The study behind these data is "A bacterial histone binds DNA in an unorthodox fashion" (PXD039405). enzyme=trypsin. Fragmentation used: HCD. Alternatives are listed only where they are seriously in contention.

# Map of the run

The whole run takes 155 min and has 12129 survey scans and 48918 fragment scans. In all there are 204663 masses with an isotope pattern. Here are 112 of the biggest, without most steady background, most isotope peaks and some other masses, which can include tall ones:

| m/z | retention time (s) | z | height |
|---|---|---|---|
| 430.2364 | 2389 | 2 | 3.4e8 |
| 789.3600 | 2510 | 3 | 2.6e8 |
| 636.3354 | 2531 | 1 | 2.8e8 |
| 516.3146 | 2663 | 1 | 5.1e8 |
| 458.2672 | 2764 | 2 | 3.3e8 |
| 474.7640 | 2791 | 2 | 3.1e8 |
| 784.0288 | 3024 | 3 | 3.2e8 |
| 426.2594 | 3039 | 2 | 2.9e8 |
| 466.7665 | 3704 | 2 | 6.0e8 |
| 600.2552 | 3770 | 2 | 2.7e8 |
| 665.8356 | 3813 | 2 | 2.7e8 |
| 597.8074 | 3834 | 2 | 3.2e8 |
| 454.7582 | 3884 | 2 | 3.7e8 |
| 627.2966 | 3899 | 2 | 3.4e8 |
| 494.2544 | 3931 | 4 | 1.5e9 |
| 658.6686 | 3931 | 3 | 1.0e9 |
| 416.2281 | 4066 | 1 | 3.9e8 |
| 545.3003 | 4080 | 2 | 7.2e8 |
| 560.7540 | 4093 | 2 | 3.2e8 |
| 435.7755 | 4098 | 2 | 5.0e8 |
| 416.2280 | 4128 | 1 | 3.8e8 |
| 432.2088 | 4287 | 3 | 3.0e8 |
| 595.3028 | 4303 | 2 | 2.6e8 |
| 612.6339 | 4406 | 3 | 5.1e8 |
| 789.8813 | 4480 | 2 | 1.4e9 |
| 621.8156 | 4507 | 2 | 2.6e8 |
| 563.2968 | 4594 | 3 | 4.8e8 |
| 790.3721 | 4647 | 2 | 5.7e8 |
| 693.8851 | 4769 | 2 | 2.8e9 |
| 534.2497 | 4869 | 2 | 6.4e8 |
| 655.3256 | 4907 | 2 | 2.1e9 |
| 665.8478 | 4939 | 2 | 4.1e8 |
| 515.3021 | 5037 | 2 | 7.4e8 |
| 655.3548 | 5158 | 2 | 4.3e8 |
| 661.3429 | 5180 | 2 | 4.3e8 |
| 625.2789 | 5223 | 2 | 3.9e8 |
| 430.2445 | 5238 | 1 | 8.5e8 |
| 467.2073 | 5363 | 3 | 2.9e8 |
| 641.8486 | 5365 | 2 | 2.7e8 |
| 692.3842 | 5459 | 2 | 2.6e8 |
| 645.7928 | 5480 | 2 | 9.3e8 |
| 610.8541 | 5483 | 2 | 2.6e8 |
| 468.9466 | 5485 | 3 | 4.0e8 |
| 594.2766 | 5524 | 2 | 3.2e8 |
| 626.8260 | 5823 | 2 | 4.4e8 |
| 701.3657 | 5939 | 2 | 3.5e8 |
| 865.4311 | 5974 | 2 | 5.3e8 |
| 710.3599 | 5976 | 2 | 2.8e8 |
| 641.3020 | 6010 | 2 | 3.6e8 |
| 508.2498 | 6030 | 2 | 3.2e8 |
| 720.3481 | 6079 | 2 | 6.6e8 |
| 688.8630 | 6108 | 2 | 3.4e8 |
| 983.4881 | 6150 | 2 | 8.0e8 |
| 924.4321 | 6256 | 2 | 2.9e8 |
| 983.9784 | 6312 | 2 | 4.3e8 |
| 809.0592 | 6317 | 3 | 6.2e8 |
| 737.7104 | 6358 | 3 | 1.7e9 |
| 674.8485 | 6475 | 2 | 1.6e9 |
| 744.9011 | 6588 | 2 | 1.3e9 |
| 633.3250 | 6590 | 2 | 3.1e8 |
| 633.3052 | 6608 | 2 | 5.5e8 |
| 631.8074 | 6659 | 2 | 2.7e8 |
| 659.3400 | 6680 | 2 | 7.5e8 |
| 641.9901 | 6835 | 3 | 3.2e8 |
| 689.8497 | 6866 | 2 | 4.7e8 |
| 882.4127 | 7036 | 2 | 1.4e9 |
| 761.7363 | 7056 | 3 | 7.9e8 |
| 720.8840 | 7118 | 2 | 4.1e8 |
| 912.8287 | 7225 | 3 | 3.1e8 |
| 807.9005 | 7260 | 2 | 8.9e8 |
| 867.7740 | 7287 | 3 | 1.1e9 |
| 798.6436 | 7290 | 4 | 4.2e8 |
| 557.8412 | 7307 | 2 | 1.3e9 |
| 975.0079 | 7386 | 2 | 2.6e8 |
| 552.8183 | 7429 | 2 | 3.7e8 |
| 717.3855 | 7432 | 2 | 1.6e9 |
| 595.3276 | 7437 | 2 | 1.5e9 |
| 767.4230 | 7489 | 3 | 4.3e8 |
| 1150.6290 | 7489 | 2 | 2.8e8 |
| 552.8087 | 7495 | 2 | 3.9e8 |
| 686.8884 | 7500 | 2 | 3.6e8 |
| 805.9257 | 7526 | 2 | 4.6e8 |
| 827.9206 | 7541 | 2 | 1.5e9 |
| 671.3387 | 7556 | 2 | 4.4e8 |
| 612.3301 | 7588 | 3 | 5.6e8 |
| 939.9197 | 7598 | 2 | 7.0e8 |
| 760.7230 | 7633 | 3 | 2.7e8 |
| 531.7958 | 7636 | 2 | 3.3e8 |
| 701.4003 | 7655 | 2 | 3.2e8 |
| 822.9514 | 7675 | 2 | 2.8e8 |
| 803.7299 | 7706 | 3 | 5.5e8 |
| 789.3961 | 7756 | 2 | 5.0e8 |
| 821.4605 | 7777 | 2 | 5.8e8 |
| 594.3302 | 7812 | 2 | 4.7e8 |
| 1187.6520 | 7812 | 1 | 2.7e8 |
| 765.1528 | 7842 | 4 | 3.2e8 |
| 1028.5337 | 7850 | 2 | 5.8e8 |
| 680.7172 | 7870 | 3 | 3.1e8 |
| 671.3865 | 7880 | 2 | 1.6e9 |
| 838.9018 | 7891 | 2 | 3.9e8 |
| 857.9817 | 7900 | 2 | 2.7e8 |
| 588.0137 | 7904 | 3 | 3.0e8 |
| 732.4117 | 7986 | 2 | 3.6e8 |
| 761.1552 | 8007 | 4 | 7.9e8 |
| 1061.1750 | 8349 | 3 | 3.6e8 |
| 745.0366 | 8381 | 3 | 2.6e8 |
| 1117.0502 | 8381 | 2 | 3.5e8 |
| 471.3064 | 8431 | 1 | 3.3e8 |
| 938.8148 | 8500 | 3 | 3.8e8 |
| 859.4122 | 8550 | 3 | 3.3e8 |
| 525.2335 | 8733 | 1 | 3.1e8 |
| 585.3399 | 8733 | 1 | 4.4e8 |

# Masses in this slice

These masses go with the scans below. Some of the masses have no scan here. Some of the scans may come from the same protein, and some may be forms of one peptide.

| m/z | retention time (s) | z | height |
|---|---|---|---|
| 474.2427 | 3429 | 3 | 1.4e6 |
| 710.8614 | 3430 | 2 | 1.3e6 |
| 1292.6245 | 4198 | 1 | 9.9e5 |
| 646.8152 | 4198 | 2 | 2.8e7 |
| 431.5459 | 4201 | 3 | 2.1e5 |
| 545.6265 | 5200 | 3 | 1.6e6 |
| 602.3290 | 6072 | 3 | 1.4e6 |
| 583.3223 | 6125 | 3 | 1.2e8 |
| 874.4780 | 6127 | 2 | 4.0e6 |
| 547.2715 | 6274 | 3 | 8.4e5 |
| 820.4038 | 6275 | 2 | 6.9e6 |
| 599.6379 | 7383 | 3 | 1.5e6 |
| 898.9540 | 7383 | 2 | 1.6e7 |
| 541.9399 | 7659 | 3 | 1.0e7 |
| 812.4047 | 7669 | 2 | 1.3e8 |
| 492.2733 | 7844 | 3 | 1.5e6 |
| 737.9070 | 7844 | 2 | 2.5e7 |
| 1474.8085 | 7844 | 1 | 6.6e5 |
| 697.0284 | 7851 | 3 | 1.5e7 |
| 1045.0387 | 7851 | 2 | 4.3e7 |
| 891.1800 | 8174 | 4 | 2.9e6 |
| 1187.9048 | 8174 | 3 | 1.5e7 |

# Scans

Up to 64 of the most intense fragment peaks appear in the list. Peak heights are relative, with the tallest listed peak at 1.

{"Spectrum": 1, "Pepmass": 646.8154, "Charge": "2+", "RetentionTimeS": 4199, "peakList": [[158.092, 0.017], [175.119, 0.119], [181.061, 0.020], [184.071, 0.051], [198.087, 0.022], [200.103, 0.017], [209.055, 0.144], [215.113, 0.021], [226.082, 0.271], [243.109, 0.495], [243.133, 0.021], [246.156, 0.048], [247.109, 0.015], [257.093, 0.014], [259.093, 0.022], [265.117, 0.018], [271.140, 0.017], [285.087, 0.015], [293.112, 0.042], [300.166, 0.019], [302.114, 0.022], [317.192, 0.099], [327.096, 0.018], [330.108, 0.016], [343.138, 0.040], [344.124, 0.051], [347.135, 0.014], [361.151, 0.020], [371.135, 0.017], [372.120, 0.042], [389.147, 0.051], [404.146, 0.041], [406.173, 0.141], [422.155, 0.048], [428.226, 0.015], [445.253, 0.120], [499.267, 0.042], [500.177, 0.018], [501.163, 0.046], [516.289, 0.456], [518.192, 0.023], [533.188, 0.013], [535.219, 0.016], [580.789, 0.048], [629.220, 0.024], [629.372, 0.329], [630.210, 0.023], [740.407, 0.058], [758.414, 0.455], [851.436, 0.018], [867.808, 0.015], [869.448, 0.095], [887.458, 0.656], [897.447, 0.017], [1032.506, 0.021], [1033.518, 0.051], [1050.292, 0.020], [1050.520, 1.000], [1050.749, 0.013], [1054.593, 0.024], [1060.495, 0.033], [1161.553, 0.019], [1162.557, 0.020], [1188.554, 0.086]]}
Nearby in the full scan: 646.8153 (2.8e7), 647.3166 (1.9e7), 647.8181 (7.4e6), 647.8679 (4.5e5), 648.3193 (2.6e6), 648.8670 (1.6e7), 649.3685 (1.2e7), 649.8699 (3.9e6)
Top hit: NQYEEIAQAAR [99%]
Assignments: y(1)-NH3 (158.092), y(1) (175.119), int. AQ (200.103), a(2) (215.113), b(2)-NH3 (226.082), b(2) (243.109), int. EI (243.133), y(2) (246.156), int. EE (259.093), int. YE-CO (265.117), int. AQA (271.140), int. YE (293.112), y(3)-NH3 (300.166), y(3) (317.192), b(3)-NH3 (389.147), int. YEE-H2O (404.146), b(3) (406.173), int. YEE (422.155), y(4)-NH3 (428.226), y(4) (445.253), y(5)-NH3 (499.267), y(5) (516.289), b(4)-NH3 (518.192), b(4) (535.219), y(10)-H2O^2 (580.789), y(6) (629.372), y(7)-H2O (740.407), y(7) (758.414), y(8)-H2O (869.448), y(8) (887.458), y(9)-H2O (1032.506), y(9) (1050.520), y(10)-NH3 (1161.553), y(10)-NH3+i (1162.557)

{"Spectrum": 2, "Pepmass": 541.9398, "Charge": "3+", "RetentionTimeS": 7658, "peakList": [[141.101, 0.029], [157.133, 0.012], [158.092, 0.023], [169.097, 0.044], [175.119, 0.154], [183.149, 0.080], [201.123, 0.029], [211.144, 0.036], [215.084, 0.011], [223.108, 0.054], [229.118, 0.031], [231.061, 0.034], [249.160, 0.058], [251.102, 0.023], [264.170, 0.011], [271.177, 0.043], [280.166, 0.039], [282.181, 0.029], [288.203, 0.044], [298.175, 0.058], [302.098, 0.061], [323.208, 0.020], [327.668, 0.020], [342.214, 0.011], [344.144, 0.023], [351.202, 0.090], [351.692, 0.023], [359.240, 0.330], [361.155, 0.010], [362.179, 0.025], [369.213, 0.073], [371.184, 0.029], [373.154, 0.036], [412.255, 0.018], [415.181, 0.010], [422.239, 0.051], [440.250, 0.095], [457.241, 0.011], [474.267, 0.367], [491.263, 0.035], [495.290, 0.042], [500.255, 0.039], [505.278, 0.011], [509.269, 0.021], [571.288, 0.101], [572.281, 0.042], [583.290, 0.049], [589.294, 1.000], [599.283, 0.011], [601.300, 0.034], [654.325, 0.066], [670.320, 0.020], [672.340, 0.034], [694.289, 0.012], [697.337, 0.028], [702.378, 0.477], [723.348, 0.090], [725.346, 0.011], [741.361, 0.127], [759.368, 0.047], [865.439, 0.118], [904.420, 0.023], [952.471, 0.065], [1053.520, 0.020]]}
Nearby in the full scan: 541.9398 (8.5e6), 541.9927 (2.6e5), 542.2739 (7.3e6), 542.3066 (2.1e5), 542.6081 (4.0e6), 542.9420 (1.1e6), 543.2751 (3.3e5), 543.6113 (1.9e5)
Top hit: APISAMTSYIDDALR [99%]
Assignments: a(2) (141.101), y(1)-NH3 (158.092), b(2) (169.097), y(1) (175.119), int. PI-CO (183.149), int. IS (201.123), int. PI (211.144), int. SY-CO (223.108), int. ID (229.118), int. DD (231.061), int. SY (251.102), b(3)-H2O (264.170), y(2)-NH3 (271.177), int. PIS-H2O (280.166), b(3) (282.181), y(2) (288.203), int. PIS (298.175), int. DDA (302.098), y(3)-NH3 (342.214), int. IDD (344.144), b(4)-H2O (351.202), y(6)^2 (351.692), y(3) (359.240), b(4) (369.213), a(5) (412.255), int. IDDA (415.181), b(5)-H2O (422.239), b(5) (440.250), y(4)-NH3 (457.241), y(4) (474.267), int. PISAM (500.255), b(6) (571.288), y(5) (589.294), int. PISAMT (601.300), b(7)-H2O (654.325), b(7) (672.340), y(6) (702.378), b(8)-H2O (741.361), b(8) (759.368), y(7) (865.439), b(9)-H2O (904.420), y(8) (952.471), y(9) (1053.520)

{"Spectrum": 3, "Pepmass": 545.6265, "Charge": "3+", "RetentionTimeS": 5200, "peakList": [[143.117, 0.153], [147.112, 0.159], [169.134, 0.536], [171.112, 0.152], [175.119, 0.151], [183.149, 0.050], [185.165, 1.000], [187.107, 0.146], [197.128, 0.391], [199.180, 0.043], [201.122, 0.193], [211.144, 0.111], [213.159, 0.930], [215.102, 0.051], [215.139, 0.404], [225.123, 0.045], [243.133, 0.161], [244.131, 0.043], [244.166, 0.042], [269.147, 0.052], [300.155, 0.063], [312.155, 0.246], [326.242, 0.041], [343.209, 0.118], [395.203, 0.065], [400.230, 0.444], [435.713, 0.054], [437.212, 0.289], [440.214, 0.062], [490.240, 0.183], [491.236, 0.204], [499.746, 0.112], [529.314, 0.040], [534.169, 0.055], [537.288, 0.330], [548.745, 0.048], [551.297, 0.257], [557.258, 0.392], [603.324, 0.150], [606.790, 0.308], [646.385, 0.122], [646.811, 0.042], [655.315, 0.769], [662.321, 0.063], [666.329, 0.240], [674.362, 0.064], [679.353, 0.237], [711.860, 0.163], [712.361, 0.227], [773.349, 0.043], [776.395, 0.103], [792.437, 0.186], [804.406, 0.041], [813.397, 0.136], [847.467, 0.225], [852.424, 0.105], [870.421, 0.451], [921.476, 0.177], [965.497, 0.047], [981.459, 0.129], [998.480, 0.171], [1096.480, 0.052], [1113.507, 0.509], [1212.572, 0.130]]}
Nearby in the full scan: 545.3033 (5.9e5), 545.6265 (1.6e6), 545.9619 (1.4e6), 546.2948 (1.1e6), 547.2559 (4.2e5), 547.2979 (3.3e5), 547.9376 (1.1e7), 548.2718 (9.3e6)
Top hit: VILPVDQGFEHGPAR [99%]
Assignments: int. PV-CO (169.134), y(1) (175.119), int. LP-CO (183.149), a(2) (185.165), int. VD-CO (187.107), int. PV (197.128), int. LP (211.144), b(2) (213.159), int. VD (215.102), y(5)^2 (269.147), int. PVD (312.155), b(3) (326.242), y(3) (343.209), y(4) (400.230), y(8)^2 (435.713), y(12)^3 (437.212), int. PVDQ (440.214), y(9)-NH3^2 (491.236), y(9)^2 (499.746), y(5) (537.288), y(10)-NH3^2 (548.745), y(10)^2 (557.258), y(11)^2 (606.790), y(12)-NH3^2 (646.811), y(12)^2 (655.315), y(6) (666.329), y(13)^2 (711.860), y(13)^2+i (712.361), y(7) (813.397), y(8) (870.421), y(9)-NH3 (981.459), y(9) (998.480), y(10)-NH3 (1096.480), y(10) (1113.507), y(11) (1212.572)

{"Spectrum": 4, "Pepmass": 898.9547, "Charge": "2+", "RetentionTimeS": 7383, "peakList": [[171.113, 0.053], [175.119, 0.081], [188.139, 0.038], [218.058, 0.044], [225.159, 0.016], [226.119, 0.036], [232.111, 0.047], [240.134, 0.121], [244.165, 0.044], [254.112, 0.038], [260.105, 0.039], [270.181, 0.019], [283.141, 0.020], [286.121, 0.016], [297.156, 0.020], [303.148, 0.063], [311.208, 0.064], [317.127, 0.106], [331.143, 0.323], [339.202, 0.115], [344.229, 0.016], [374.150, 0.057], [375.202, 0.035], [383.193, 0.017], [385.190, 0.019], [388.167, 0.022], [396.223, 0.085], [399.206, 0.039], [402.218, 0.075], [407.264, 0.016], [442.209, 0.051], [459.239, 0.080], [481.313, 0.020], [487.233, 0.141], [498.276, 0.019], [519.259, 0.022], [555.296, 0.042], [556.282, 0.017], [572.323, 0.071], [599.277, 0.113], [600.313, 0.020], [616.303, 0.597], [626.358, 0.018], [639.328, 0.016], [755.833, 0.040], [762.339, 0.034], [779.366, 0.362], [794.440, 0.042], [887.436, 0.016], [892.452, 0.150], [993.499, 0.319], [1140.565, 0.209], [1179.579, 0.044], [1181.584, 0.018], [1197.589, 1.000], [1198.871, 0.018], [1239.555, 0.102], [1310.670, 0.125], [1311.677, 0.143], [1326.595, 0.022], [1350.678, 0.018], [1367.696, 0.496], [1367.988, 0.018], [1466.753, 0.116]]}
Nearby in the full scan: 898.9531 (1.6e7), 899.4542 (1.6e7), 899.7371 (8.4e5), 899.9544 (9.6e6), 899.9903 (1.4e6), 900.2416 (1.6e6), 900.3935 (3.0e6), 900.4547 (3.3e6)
Top hit: LGC[Carbamidomethyl]VGIGFTIYPGSAER [99%]
Assignments: b(2) (171.113), y(1) (175.119), int. GC[Carbamidomethyl] (218.058), int. C[Carbamidomethyl]V-CO (232.111), int. C[Carbamidomethyl]V (260.105), int. VGI (270.181), a(3) (303.148), int. GC[Carbamidomethyl]V (317.127), b(3) (331.143), int. GC[Carbamidomethyl]VG (374.150), y(3) (375.202), a(5) (459.239), b(5) (487.233), a(6) (572.323), y(6)-NH3 (599.277), b(6) (600.313), y(6) (616.303), b(7)-H2O (639.328), y(7)-NH3 (762.339), y(7) (779.366), b(9)-H2O (887.436), y(8) (892.452), y(9) (993.499), y(10) (1140.565), y(11)-H2O (1179.579), y(11) (1197.589), y(12) (1310.670), y(12)+i (1311.677), y(13)-NH3 (1350.678), y(13) (1367.696), y(14) (1466.753)

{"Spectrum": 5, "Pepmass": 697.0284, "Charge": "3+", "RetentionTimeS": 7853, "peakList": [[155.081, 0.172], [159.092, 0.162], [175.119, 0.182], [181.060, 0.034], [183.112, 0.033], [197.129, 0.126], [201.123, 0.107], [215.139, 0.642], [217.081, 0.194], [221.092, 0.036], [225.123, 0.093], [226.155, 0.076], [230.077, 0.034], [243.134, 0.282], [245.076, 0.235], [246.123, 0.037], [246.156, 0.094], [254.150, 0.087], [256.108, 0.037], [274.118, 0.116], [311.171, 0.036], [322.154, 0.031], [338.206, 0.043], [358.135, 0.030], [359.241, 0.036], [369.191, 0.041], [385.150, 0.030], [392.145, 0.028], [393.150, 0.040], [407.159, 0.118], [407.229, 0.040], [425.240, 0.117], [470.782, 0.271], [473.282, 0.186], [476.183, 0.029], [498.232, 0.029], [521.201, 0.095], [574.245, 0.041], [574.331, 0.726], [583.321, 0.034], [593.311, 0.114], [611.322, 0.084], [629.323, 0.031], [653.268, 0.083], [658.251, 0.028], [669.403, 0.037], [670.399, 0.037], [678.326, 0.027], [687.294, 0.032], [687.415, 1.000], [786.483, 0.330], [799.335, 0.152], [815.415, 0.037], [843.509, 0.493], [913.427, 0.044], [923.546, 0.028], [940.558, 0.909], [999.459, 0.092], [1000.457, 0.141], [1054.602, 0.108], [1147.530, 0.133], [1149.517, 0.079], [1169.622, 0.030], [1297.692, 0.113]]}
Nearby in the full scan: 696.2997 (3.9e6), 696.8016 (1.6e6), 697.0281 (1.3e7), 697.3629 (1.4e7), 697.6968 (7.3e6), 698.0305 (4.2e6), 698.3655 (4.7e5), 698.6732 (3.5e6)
Top hit: EILSWYGADNPGVLTNLAR [99%]
Assignments: int. PG (155.081), imm. W (159.092), y(1) (175.119), int. LS-H2O (183.112), int. LS (201.123), a(2) (215.139), int. YG (221.092), b(2)-H2O (225.123), int. DN (230.077), b(2) (243.134), int. SW-CO (246.123), y(2) (246.156), int. PGV (254.150), int. SW-H2O (256.108), int. SW (274.118), b(3)-H2O (338.206), int. GADN (358.135), y(3) (359.241), int. YGAD (407.159), b(4)-H2O (425.240), y(9)^2 (470.782), y(4) (473.282), y(5) (574.331), b(5)-H2O (611.322), y(6)-H2O (669.403), y(6) (687.415), y(7) (786.483), y(8) (843.509), y(9) (940.558), y(10) (1054.602), b(10) (1149.517), y(11) (1169.622), y(13) (1297.692)

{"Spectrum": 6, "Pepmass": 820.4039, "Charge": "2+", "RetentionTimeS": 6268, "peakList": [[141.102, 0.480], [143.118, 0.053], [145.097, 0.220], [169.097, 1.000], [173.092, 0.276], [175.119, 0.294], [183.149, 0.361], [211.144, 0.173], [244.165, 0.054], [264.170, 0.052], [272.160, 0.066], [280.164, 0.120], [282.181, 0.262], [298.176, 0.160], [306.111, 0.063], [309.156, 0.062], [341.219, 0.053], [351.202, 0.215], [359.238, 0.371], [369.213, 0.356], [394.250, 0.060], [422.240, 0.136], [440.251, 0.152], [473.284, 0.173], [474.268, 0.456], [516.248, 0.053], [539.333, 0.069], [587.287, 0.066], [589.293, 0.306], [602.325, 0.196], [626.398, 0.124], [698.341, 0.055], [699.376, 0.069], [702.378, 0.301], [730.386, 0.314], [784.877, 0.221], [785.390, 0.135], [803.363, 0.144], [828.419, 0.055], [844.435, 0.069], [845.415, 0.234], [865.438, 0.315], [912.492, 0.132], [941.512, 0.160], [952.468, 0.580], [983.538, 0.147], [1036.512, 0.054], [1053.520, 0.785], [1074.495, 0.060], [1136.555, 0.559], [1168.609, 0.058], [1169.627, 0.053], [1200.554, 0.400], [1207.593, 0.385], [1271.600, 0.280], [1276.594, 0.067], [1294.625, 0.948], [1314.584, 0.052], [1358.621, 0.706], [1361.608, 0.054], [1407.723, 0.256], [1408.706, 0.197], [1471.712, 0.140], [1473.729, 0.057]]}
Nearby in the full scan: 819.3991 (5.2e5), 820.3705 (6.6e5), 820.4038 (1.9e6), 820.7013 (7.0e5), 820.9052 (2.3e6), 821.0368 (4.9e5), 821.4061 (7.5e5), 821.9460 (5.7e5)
Against scan 2, this peptide measures about 16.00 Da heavier. The peaks in common include scan 2's y(1), y(3), y(4), y(5), y(6), y(7), y(8) and y(9). Moved by the same mass: scan 2's b(6) to 587.287.
Top hit: APISAM[Oxidation]TSYIDDALR [99%]
Assignments: a(2) (141.102), b(2) (169.097), y(1) (175.119), int. PI-CO (183.149), int. PI (211.144), b(3)-H2O (264.170), int. ISA (272.160), int. PIS-H2O (280.164), b(3) (282.181), int. PIS (298.176), int. SAM[Oxidation] (306.111), a(4) (341.219), b(4)-H2O (351.202), y(3) (359.238), b(4) (369.213), b(5)-H2O (422.240), b(5) (440.251), y(4) (474.268), int. PISAM[Oxidation] (516.248), b(6) (587.287), y(5) (589.293), y(6) (702.378), y(14)^2 (784.877), y(7) (865.438), y(8) (952.468), y(9) (1053.520), y(10)-CH4SO (1136.555), y(10) (1200.554), y(11)-CH4SO (1207.593), y(11) (1271.600), y(12)-CH4SO (1294.625), y(12) (1358.621), y(13) (1471.712)

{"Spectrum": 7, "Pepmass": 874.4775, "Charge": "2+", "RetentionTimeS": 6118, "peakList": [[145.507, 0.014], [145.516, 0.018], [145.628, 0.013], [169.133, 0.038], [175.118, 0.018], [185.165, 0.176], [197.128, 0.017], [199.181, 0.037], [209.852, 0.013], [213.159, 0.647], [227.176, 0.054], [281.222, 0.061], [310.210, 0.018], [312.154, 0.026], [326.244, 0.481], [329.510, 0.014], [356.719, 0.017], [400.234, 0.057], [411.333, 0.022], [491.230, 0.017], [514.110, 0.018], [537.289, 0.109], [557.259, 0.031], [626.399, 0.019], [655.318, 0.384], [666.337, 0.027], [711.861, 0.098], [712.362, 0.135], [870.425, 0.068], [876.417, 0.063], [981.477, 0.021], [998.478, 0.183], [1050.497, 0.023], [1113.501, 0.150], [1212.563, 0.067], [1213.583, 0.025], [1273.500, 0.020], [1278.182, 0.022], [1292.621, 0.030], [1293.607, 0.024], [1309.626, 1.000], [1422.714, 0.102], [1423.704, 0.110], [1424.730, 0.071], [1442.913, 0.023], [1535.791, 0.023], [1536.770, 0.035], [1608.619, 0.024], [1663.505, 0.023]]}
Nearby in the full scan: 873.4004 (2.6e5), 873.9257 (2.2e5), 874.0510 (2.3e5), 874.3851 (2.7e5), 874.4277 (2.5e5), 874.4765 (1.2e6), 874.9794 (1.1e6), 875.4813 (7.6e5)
Relative to scan 3, the neutral mass is about 113.08 Da heavier. Shared peaks include scan 3's y(6), y(8), y(9), y(10), y(10)^2, y(11), y(12)^2 and y(13)^2. Shifted by that mass: scan 3's b(2) to 326.244 (b(3) here).
Top hit: LVILPVDQGFEHGPAR [99%]
Assignments: int. PV-CO (169.133), y(1) (175.118), a(2) (185.165), int. PV (197.128), int. IL-CO (199.181), b(2) (213.159), int. IL (227.176), int. LPV (310.210), int. PVD (312.154), b(3) (326.244), y(4) (400.234), y(9)-NH3^2 (491.230), y(5) (537.289), y(10)^2 (557.259), y(12)^2 (655.318), y(6) (666.337), y(13)^2 (711.861), y(13)^2+i (712.362), y(8) (870.425), y(9) (998.478), y(10) (1113.501), y(11) (1212.563), y(12)-NH3 (1292.621), y(12) (1309.626), y(13) (1422.714), y(14) (1535.791)

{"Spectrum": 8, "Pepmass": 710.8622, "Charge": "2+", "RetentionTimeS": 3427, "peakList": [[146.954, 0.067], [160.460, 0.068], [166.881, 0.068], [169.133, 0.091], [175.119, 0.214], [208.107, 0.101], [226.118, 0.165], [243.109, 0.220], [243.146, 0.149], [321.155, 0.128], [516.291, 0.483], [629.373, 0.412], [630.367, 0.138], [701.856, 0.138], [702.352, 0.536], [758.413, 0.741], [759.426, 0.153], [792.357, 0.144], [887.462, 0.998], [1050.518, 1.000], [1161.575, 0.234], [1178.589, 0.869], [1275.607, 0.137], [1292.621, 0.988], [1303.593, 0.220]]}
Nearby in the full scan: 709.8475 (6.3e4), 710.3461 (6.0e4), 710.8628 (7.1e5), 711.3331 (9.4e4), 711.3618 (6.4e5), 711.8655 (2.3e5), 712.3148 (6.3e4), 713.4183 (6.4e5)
Compared with scan 1, this peptide measures about 128.09 Da heavier. The peaks in common include scan 1's y(1), y(5), y(6), y(7), y(8) and y(9).
Top hit: KNQYEEIAQAAR [99%]
Assignments: y(1) (175.119), b(2)-NH3 (226.118), int. NQ (243.109), b(2) (243.146), y(5) (516.291), y(6) (629.373), prec-H2O^2 (701.856), prec-NH3^2 (702.352), y(7) (758.413), b(6) (792.357), y(8) (887.462), y(9) (1050.518), y(10)-NH3 (1161.575), y(10) (1178.589), y(11)-NH3 (1275.607), y(11) (1292.621)

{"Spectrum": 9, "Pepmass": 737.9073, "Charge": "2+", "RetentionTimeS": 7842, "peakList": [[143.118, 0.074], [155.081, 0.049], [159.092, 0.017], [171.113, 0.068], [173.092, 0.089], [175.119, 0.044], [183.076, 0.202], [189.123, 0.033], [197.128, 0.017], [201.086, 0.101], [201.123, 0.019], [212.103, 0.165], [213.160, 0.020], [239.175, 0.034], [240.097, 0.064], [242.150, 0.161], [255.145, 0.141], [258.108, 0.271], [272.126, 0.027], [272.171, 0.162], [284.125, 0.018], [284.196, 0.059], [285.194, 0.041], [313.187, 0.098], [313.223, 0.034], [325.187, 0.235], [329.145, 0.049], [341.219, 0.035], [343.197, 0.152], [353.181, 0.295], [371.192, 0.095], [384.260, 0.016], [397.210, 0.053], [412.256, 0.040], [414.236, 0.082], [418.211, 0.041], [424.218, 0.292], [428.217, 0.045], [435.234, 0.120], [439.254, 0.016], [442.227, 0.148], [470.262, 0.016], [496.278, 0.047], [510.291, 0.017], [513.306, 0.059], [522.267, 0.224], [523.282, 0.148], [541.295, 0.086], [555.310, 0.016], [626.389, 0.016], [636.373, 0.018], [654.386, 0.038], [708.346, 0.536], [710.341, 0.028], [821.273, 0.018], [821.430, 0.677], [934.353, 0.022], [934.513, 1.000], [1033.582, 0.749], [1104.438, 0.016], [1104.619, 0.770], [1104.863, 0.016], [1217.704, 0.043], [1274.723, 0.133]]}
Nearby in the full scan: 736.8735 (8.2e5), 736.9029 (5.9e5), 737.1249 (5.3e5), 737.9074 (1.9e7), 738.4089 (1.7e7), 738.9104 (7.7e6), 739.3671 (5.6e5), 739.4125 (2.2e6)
Top hit: EAGLAVIIWSYPR [99%]
Assignments: int. GL-CO (143.118), imm. W (159.092), int. GL (171.113), a(2) (173.092), y(1) (175.119), b(2)-H2O (183.076), b(2) (201.086), int. VI (213.160), b(3)-H2O (240.097), int. AGL (242.150), y(2)-NH3 (255.145), b(3) (258.108), y(2) (272.171), int. LAV (284.196), int. AGLA (313.187), int. GLAV (341.219), a(4) (343.197), b(4)-H2O (353.181), b(4) (371.192), a(5) (414.236), y(3)-NH3 (418.211), b(5)-H2O (424.218), y(3) (435.234), b(5) (442.227), a(6) (513.306), y(4) (522.267), b(6)-H2O (523.282), b(6) (541.295), a(7) (626.389), b(7)-H2O (636.373), b(7) (654.386), y(5) (708.346), y(6) (821.430), y(7) (934.513), y(8) (1033.582), y(9) (1104.619), y(10) (1217.704), y(11) (1274.723)

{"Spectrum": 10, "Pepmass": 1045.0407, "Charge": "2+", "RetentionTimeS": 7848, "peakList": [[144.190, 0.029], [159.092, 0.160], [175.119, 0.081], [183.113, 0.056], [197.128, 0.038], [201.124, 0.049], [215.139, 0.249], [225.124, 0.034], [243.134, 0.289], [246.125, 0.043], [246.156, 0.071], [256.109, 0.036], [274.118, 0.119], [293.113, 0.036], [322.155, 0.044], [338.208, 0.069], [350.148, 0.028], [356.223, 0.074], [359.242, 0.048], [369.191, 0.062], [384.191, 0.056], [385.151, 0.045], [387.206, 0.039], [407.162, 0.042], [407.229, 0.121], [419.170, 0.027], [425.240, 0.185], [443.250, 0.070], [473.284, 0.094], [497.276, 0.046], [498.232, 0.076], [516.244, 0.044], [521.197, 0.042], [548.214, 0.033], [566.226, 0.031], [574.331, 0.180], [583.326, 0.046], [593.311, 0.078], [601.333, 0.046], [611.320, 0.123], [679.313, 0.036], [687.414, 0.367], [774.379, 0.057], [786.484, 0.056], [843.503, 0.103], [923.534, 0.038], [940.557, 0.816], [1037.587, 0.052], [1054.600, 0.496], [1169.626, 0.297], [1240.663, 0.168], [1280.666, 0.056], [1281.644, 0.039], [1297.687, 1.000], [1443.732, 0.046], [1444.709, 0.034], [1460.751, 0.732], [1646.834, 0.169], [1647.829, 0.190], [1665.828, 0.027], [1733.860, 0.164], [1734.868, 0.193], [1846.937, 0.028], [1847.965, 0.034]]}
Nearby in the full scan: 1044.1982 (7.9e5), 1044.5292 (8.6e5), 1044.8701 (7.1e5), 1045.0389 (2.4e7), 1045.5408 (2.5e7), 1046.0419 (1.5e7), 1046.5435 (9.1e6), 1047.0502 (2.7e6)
Same neutral mass as scan 5, in a different charge state and at about the same time. Recurring here: scan 5's y(5), y(6), y(7), y(8), y(9), y(10), y(11) and y(13).
Top hit: EILSWYGADNPGVLTNLAR [99%]
Assignments: imm. W (159.092), y(1) (175.119), int. LS-H2O (183.113), int. LS (201.124), a(2) (215.139), b(2)-H2O (225.124), b(2) (243.134), int. SW-CO (246.125), y(2) (246.156), int. SW-H2O (256.109), int. SW (274.118), int. WY-CO (322.155), b(3)-H2O (338.208), int. WY (350.148), y(3) (359.242), int. LSW-H2O (369.191), int. LSW (387.206), b(4)-H2O (425.240), b(4) (443.250), y(4) (473.284), y(5) (574.331), b(5)-H2O (611.320), y(6) (687.414), b(6)-H2O (774.379), y(7) (786.484), y(8) (843.503), y(9)-NH3 (923.534), y(9) (940.557), y(10) (1054.600), y(11) (1169.626), y(12) (1240.663), y(13)-NH3 (1280.666), y(13) (1297.687), y(14)-NH3 (1443.732), y(14) (1460.751), y(15) (1646.834), y(15)+i (1647.829), y(16) (1733.860), y(16)+i (1734.868), y(17) (1846.937)

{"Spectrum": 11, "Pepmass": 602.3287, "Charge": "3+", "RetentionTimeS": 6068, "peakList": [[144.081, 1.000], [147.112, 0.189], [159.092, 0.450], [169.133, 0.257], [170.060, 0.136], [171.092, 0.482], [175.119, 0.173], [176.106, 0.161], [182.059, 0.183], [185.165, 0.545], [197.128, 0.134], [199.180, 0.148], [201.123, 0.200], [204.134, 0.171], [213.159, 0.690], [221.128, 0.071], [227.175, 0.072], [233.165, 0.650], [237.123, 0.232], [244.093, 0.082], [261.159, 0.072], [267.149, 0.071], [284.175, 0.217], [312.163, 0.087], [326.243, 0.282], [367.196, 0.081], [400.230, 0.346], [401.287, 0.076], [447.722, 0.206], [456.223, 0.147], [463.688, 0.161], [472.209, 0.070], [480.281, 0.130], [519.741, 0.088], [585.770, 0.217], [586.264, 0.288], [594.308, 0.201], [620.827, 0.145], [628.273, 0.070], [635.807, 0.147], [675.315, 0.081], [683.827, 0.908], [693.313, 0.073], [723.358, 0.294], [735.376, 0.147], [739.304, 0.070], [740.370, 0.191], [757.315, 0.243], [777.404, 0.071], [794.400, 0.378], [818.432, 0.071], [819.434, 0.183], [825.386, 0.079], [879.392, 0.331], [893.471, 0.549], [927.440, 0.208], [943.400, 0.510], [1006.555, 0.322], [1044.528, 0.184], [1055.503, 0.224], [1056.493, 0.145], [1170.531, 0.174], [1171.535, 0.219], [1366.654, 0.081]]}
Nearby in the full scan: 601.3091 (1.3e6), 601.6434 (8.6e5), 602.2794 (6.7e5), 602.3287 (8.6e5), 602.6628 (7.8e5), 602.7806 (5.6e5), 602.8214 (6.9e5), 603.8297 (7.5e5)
Against scan 7, this peptide measures about 57.02 Da heavier. The peaks in common include scan 7's b(2), b(3), y(1) and y(4). Moved by the same mass: scan 7's y(5) to 594.308, y(6) to 723.358, y(8) to 927.440, y(9) to 1055.503, y(10) to 1170.531.
Top hit: LVILPVDQGFEH[Carbamidomethyl]GPAR [75%] / none of these [25%]
Assignments: y(1) (175.119), a(2) (185.165), b(2) (213.159), b(3) (326.243), y(4) (400.230), y(9)-NH3^2 (519.741), y(10)^2 (585.770), y(5) (594.308), y(12)-NH3^2 (675.315), y(12)^2 (683.827), y(6) (723.358), y(13)^2 (740.370), y(8) (927.440), y(9) (1055.503), y(10) (1170.531), y(10)+i (1171.535), y(12) (1366.654)

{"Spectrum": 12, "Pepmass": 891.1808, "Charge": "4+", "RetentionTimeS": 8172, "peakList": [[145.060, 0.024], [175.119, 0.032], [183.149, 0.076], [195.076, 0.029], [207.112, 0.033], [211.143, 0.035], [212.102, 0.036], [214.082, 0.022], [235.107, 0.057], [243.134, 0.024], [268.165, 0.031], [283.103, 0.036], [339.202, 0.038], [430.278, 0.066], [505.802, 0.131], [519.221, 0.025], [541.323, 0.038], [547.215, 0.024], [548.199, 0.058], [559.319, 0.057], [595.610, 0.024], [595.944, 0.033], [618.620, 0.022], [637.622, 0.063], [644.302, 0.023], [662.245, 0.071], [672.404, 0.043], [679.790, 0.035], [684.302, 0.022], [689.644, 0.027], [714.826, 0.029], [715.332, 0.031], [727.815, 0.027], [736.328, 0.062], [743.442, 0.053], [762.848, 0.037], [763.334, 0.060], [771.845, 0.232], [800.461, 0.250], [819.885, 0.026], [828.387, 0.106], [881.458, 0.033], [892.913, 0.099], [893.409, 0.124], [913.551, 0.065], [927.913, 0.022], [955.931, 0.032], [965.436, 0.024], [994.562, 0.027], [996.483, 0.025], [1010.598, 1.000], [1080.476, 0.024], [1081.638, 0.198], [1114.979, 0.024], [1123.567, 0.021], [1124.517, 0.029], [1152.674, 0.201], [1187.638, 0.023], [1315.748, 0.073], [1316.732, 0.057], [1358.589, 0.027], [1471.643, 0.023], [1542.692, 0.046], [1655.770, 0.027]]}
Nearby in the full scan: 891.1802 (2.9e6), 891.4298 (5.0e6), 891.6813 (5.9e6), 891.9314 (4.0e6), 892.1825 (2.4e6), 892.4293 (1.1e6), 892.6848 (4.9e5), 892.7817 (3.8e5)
Top hit: NPDGYDPAYHVELAIESGC[Carbamidomethyl]SAYAAPLGAIEAIAR [99%]
Assignments: int. SG (145.060), y(1) (175.119), int. PL-CO (183.149), b(2)-NH3 (195.076), int. AY-CO (207.112), int. PL (211.143), b(2) (212.102), int. AY (235.107), int. EL (243.134), int. PLG (268.165), int. APLG (339.202), y(4) (430.278), y(10)^2 (505.802), a(5) (519.221), y(11)^2 (541.323), b(5) (547.215), int. PDGYD (548.199), y(5) (559.319), b(6) (662.245), y(6) (672.404), b(12)^2 (679.790), b(13)-NH3^2 (727.815), b(13)^2 (736.328), y(7) (743.442), b(14)-H2O^2 (762.848), b(14)-NH3^2 (763.334), b(14)^2 (771.845), y(8) (800.461), b(15)-NH3^2 (819.885), b(15)^2 (828.387), b(16)^2 (892.913), b(16)^2+i (893.409), y(9) (913.551), b(17)-NH3^2 (927.913), b(18)-H2O^2 (955.931), y(10) (1010.598), y(11) (1081.638), b(21)-H2O^2 (1114.979), y(12) (1152.674), y(13) (1315.748), b(13) (1471.643), b(14) (1542.692), b(15) (1655.770)

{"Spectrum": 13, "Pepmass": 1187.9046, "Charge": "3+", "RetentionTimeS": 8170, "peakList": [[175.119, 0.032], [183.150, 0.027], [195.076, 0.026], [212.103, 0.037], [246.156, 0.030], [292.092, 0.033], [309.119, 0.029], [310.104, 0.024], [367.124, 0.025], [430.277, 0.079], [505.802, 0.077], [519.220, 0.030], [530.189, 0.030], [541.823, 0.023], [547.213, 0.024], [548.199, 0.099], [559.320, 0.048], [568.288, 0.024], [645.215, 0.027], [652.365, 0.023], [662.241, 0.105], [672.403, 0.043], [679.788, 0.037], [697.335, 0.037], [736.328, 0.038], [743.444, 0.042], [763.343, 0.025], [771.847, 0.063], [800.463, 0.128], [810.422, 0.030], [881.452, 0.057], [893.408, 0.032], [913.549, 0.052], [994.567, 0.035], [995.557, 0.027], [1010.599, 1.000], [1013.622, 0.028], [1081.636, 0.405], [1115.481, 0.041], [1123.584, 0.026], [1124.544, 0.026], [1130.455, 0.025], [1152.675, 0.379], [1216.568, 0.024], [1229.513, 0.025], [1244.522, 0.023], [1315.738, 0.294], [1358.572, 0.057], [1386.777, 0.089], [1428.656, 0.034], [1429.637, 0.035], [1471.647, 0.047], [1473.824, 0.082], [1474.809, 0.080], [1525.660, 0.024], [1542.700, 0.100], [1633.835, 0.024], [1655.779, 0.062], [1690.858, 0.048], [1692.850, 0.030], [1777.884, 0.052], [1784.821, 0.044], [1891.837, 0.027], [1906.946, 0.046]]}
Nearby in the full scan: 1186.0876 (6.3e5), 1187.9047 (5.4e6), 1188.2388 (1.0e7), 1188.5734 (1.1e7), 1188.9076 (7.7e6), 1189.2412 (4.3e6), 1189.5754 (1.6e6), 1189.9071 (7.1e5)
The same neutral mass as scan 12, at another charge and at about the same time. Recurring here: scan 12's y(7), y(8), y(9), y(10), y(10)^2, y(11), y(12) and y(13).
Top hit: NPDGYDPAYHVELAIESGC[Carbamidomethyl]SAYAAPLGAIEAIAR [99%]
Assignments: y(1) (175.119), b(2)-NH3 (195.076), b(2) (212.103), y(2) (246.156), b(3)-H2O (309.119), b(3)-NH3 (310.104), b(4)-NH3 (367.124), y(4) (430.277), y(10)^2 (505.802), a(5) (519.220), b(5)-NH3 (530.189), b(5) (547.213), int. PDGYD (548.199), y(5) (559.320), int. PAYHV (568.288), b(6)-NH3 (645.215), b(6) (662.241), y(6) (672.403), b(12)^2 (679.788), int. PAYHVE (697.335), b(13)^2 (736.328), y(7) (743.444), b(14)-NH3^2 (763.343), b(14)^2 (771.847), y(8) (800.463), y(9) (913.549), y(10) (1010.599), y(11) (1081.636), b(21)-NH3^2 (1115.481), b(10) (1130.455), y(12) (1152.675), b(11) (1229.513), y(13) (1315.738), b(12) (1358.572), y(14) (1386.777), b(13) (1471.647), b(14)-NH3 (1525.660), b(14) (1542.700), y(16) (1633.835), b(15) (1655.779), y(17) (1690.858), y(18) (1777.884), b(16) (1784.821), y(19) (1906.946)

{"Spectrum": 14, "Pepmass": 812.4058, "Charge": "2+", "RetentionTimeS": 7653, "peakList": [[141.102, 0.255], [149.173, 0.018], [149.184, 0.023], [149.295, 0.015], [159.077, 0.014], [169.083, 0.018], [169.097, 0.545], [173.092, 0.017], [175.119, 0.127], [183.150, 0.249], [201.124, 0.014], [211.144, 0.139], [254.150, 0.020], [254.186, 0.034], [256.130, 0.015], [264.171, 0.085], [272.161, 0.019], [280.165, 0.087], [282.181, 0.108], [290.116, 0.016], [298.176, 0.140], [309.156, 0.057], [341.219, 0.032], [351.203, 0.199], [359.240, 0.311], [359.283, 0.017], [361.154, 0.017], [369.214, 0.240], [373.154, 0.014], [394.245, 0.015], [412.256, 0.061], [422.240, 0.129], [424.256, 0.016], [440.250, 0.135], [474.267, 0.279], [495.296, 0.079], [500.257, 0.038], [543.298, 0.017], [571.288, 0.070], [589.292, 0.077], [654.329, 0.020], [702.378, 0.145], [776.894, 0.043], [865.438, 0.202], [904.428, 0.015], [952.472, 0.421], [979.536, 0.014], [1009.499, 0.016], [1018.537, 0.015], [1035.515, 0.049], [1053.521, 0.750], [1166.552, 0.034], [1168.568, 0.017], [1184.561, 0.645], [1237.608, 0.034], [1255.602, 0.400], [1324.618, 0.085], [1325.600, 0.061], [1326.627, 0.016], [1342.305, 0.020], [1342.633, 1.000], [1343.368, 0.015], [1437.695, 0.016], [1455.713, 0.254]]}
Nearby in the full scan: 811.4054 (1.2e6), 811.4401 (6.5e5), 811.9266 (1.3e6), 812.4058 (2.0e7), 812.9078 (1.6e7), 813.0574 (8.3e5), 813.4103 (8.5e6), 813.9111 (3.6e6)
The same neutral mass as scan 2, in a different charge state and at about the same time. The peaks in common include scan 2's y(1), y(3), y(4), y(5), y(6), y(7), y(8) and y(9).
Top hit: APISAMTSYIDDALR [99%]
Assignments: a(2) (141.102), int. SA (159.077), b(2) (169.097), y(1) (175.119), int. PI-CO (183.150), int. IS (201.124), int. PI (211.144), int. ISA-H2O (254.150), a(3) (254.186), b(3)-H2O (264.171), int. ISA (272.161), int. PIS-H2O (280.165), b(3) (282.181), int. SAM (290.116), int. PIS (298.176), a(4) (341.219), b(4)-H2O (351.203), y(3) (359.240), b(4) (369.214), a(5) (412.256), b(5)-H2O (422.240), b(5) (440.250), y(4) (474.267), int. PISAM (500.257), a(6) (543.298), b(6) (571.288), y(5) (589.292), b(7)-H2O (654.329), y(6) (702.378), y(14)^2 (776.894), y(7) (865.438), b(9)-H2O (904.428), y(8) (952.472), b(10) (1035.515), y(9) (1053.521), y(10)-H2O (1166.552), y(10) (1184.561), y(11) (1255.602), y(12)-H2O (1324.618), y(12)-NH3 (1325.600), y(12) (1342.633), y(13)-H2O (1437.695), y(13) (1455.713)

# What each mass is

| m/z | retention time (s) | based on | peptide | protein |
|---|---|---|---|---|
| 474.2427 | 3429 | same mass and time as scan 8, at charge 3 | KNQYEEIAQAAR | fba |
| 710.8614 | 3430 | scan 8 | KNQYEEIAQAAR | fba |
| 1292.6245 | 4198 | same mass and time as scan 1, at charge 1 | NQYEEIAQAAR | fba |
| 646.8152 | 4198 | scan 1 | NQYEEIAQAAR | fba |
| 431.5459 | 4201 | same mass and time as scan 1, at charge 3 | NQYEEIAQAAR | fba |
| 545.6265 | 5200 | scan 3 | VILPVDQGFEHGPAR | fba |
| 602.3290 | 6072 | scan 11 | LVILPVDQGFEH[Carbamidomethyl]GPAR (uncertain) | fba, if the peptide is right |
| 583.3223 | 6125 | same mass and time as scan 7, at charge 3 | LVILPVDQGFEHGPAR | fba |
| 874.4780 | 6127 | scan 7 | LVILPVDQGFEHGPAR | fba |
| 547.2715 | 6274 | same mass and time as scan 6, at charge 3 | APISAM[Oxidation]TSYIDDALR | fba |
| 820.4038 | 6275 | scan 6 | APISAM[Oxidation]TSYIDDALR | fba |
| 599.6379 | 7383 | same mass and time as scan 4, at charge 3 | LGC[Carbamidomethyl]VGIGFTIYPGSAER | fba |
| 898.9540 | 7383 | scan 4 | LGC[Carbamidomethyl]VGIGFTIYPGSAER | fba |
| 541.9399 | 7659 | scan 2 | APISAMTSYIDDALR | fba |
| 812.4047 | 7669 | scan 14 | APISAMTSYIDDALR | fba |
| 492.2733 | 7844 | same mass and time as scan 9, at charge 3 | EAGLAVIIWSYPR | fba |
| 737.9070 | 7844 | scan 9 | EAGLAVIIWSYPR | fba |
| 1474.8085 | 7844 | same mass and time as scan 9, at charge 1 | EAGLAVIIWSYPR | fba |
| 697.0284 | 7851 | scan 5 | EILSWYGADNPGVLTNLAR | fba |
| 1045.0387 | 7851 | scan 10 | EILSWYGADNPGVLTNLAR | fba |
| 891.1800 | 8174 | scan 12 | NPDGYDPAYHVELAIESGC[Carbamidomethyl]SAYAAPLGAIEAIAR | fba |
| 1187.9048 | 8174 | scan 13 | NPDGYDPAYHVELAIESGC[Carbamidomethyl]SAYAAPLGAIEAIAR | fba |

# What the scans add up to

- Scans 1, 2, 3, 4, 5, 6, 7, 8, 9, 10, 12, 13 and 14: 9 peptides of fructose-bisphosphate aldolase (fba, Q6MKP8). These scans cover residues 7-25, 38-53, 58-91, 114-157 and 161-173 of its 307 residues. Scan 11 may belong here too.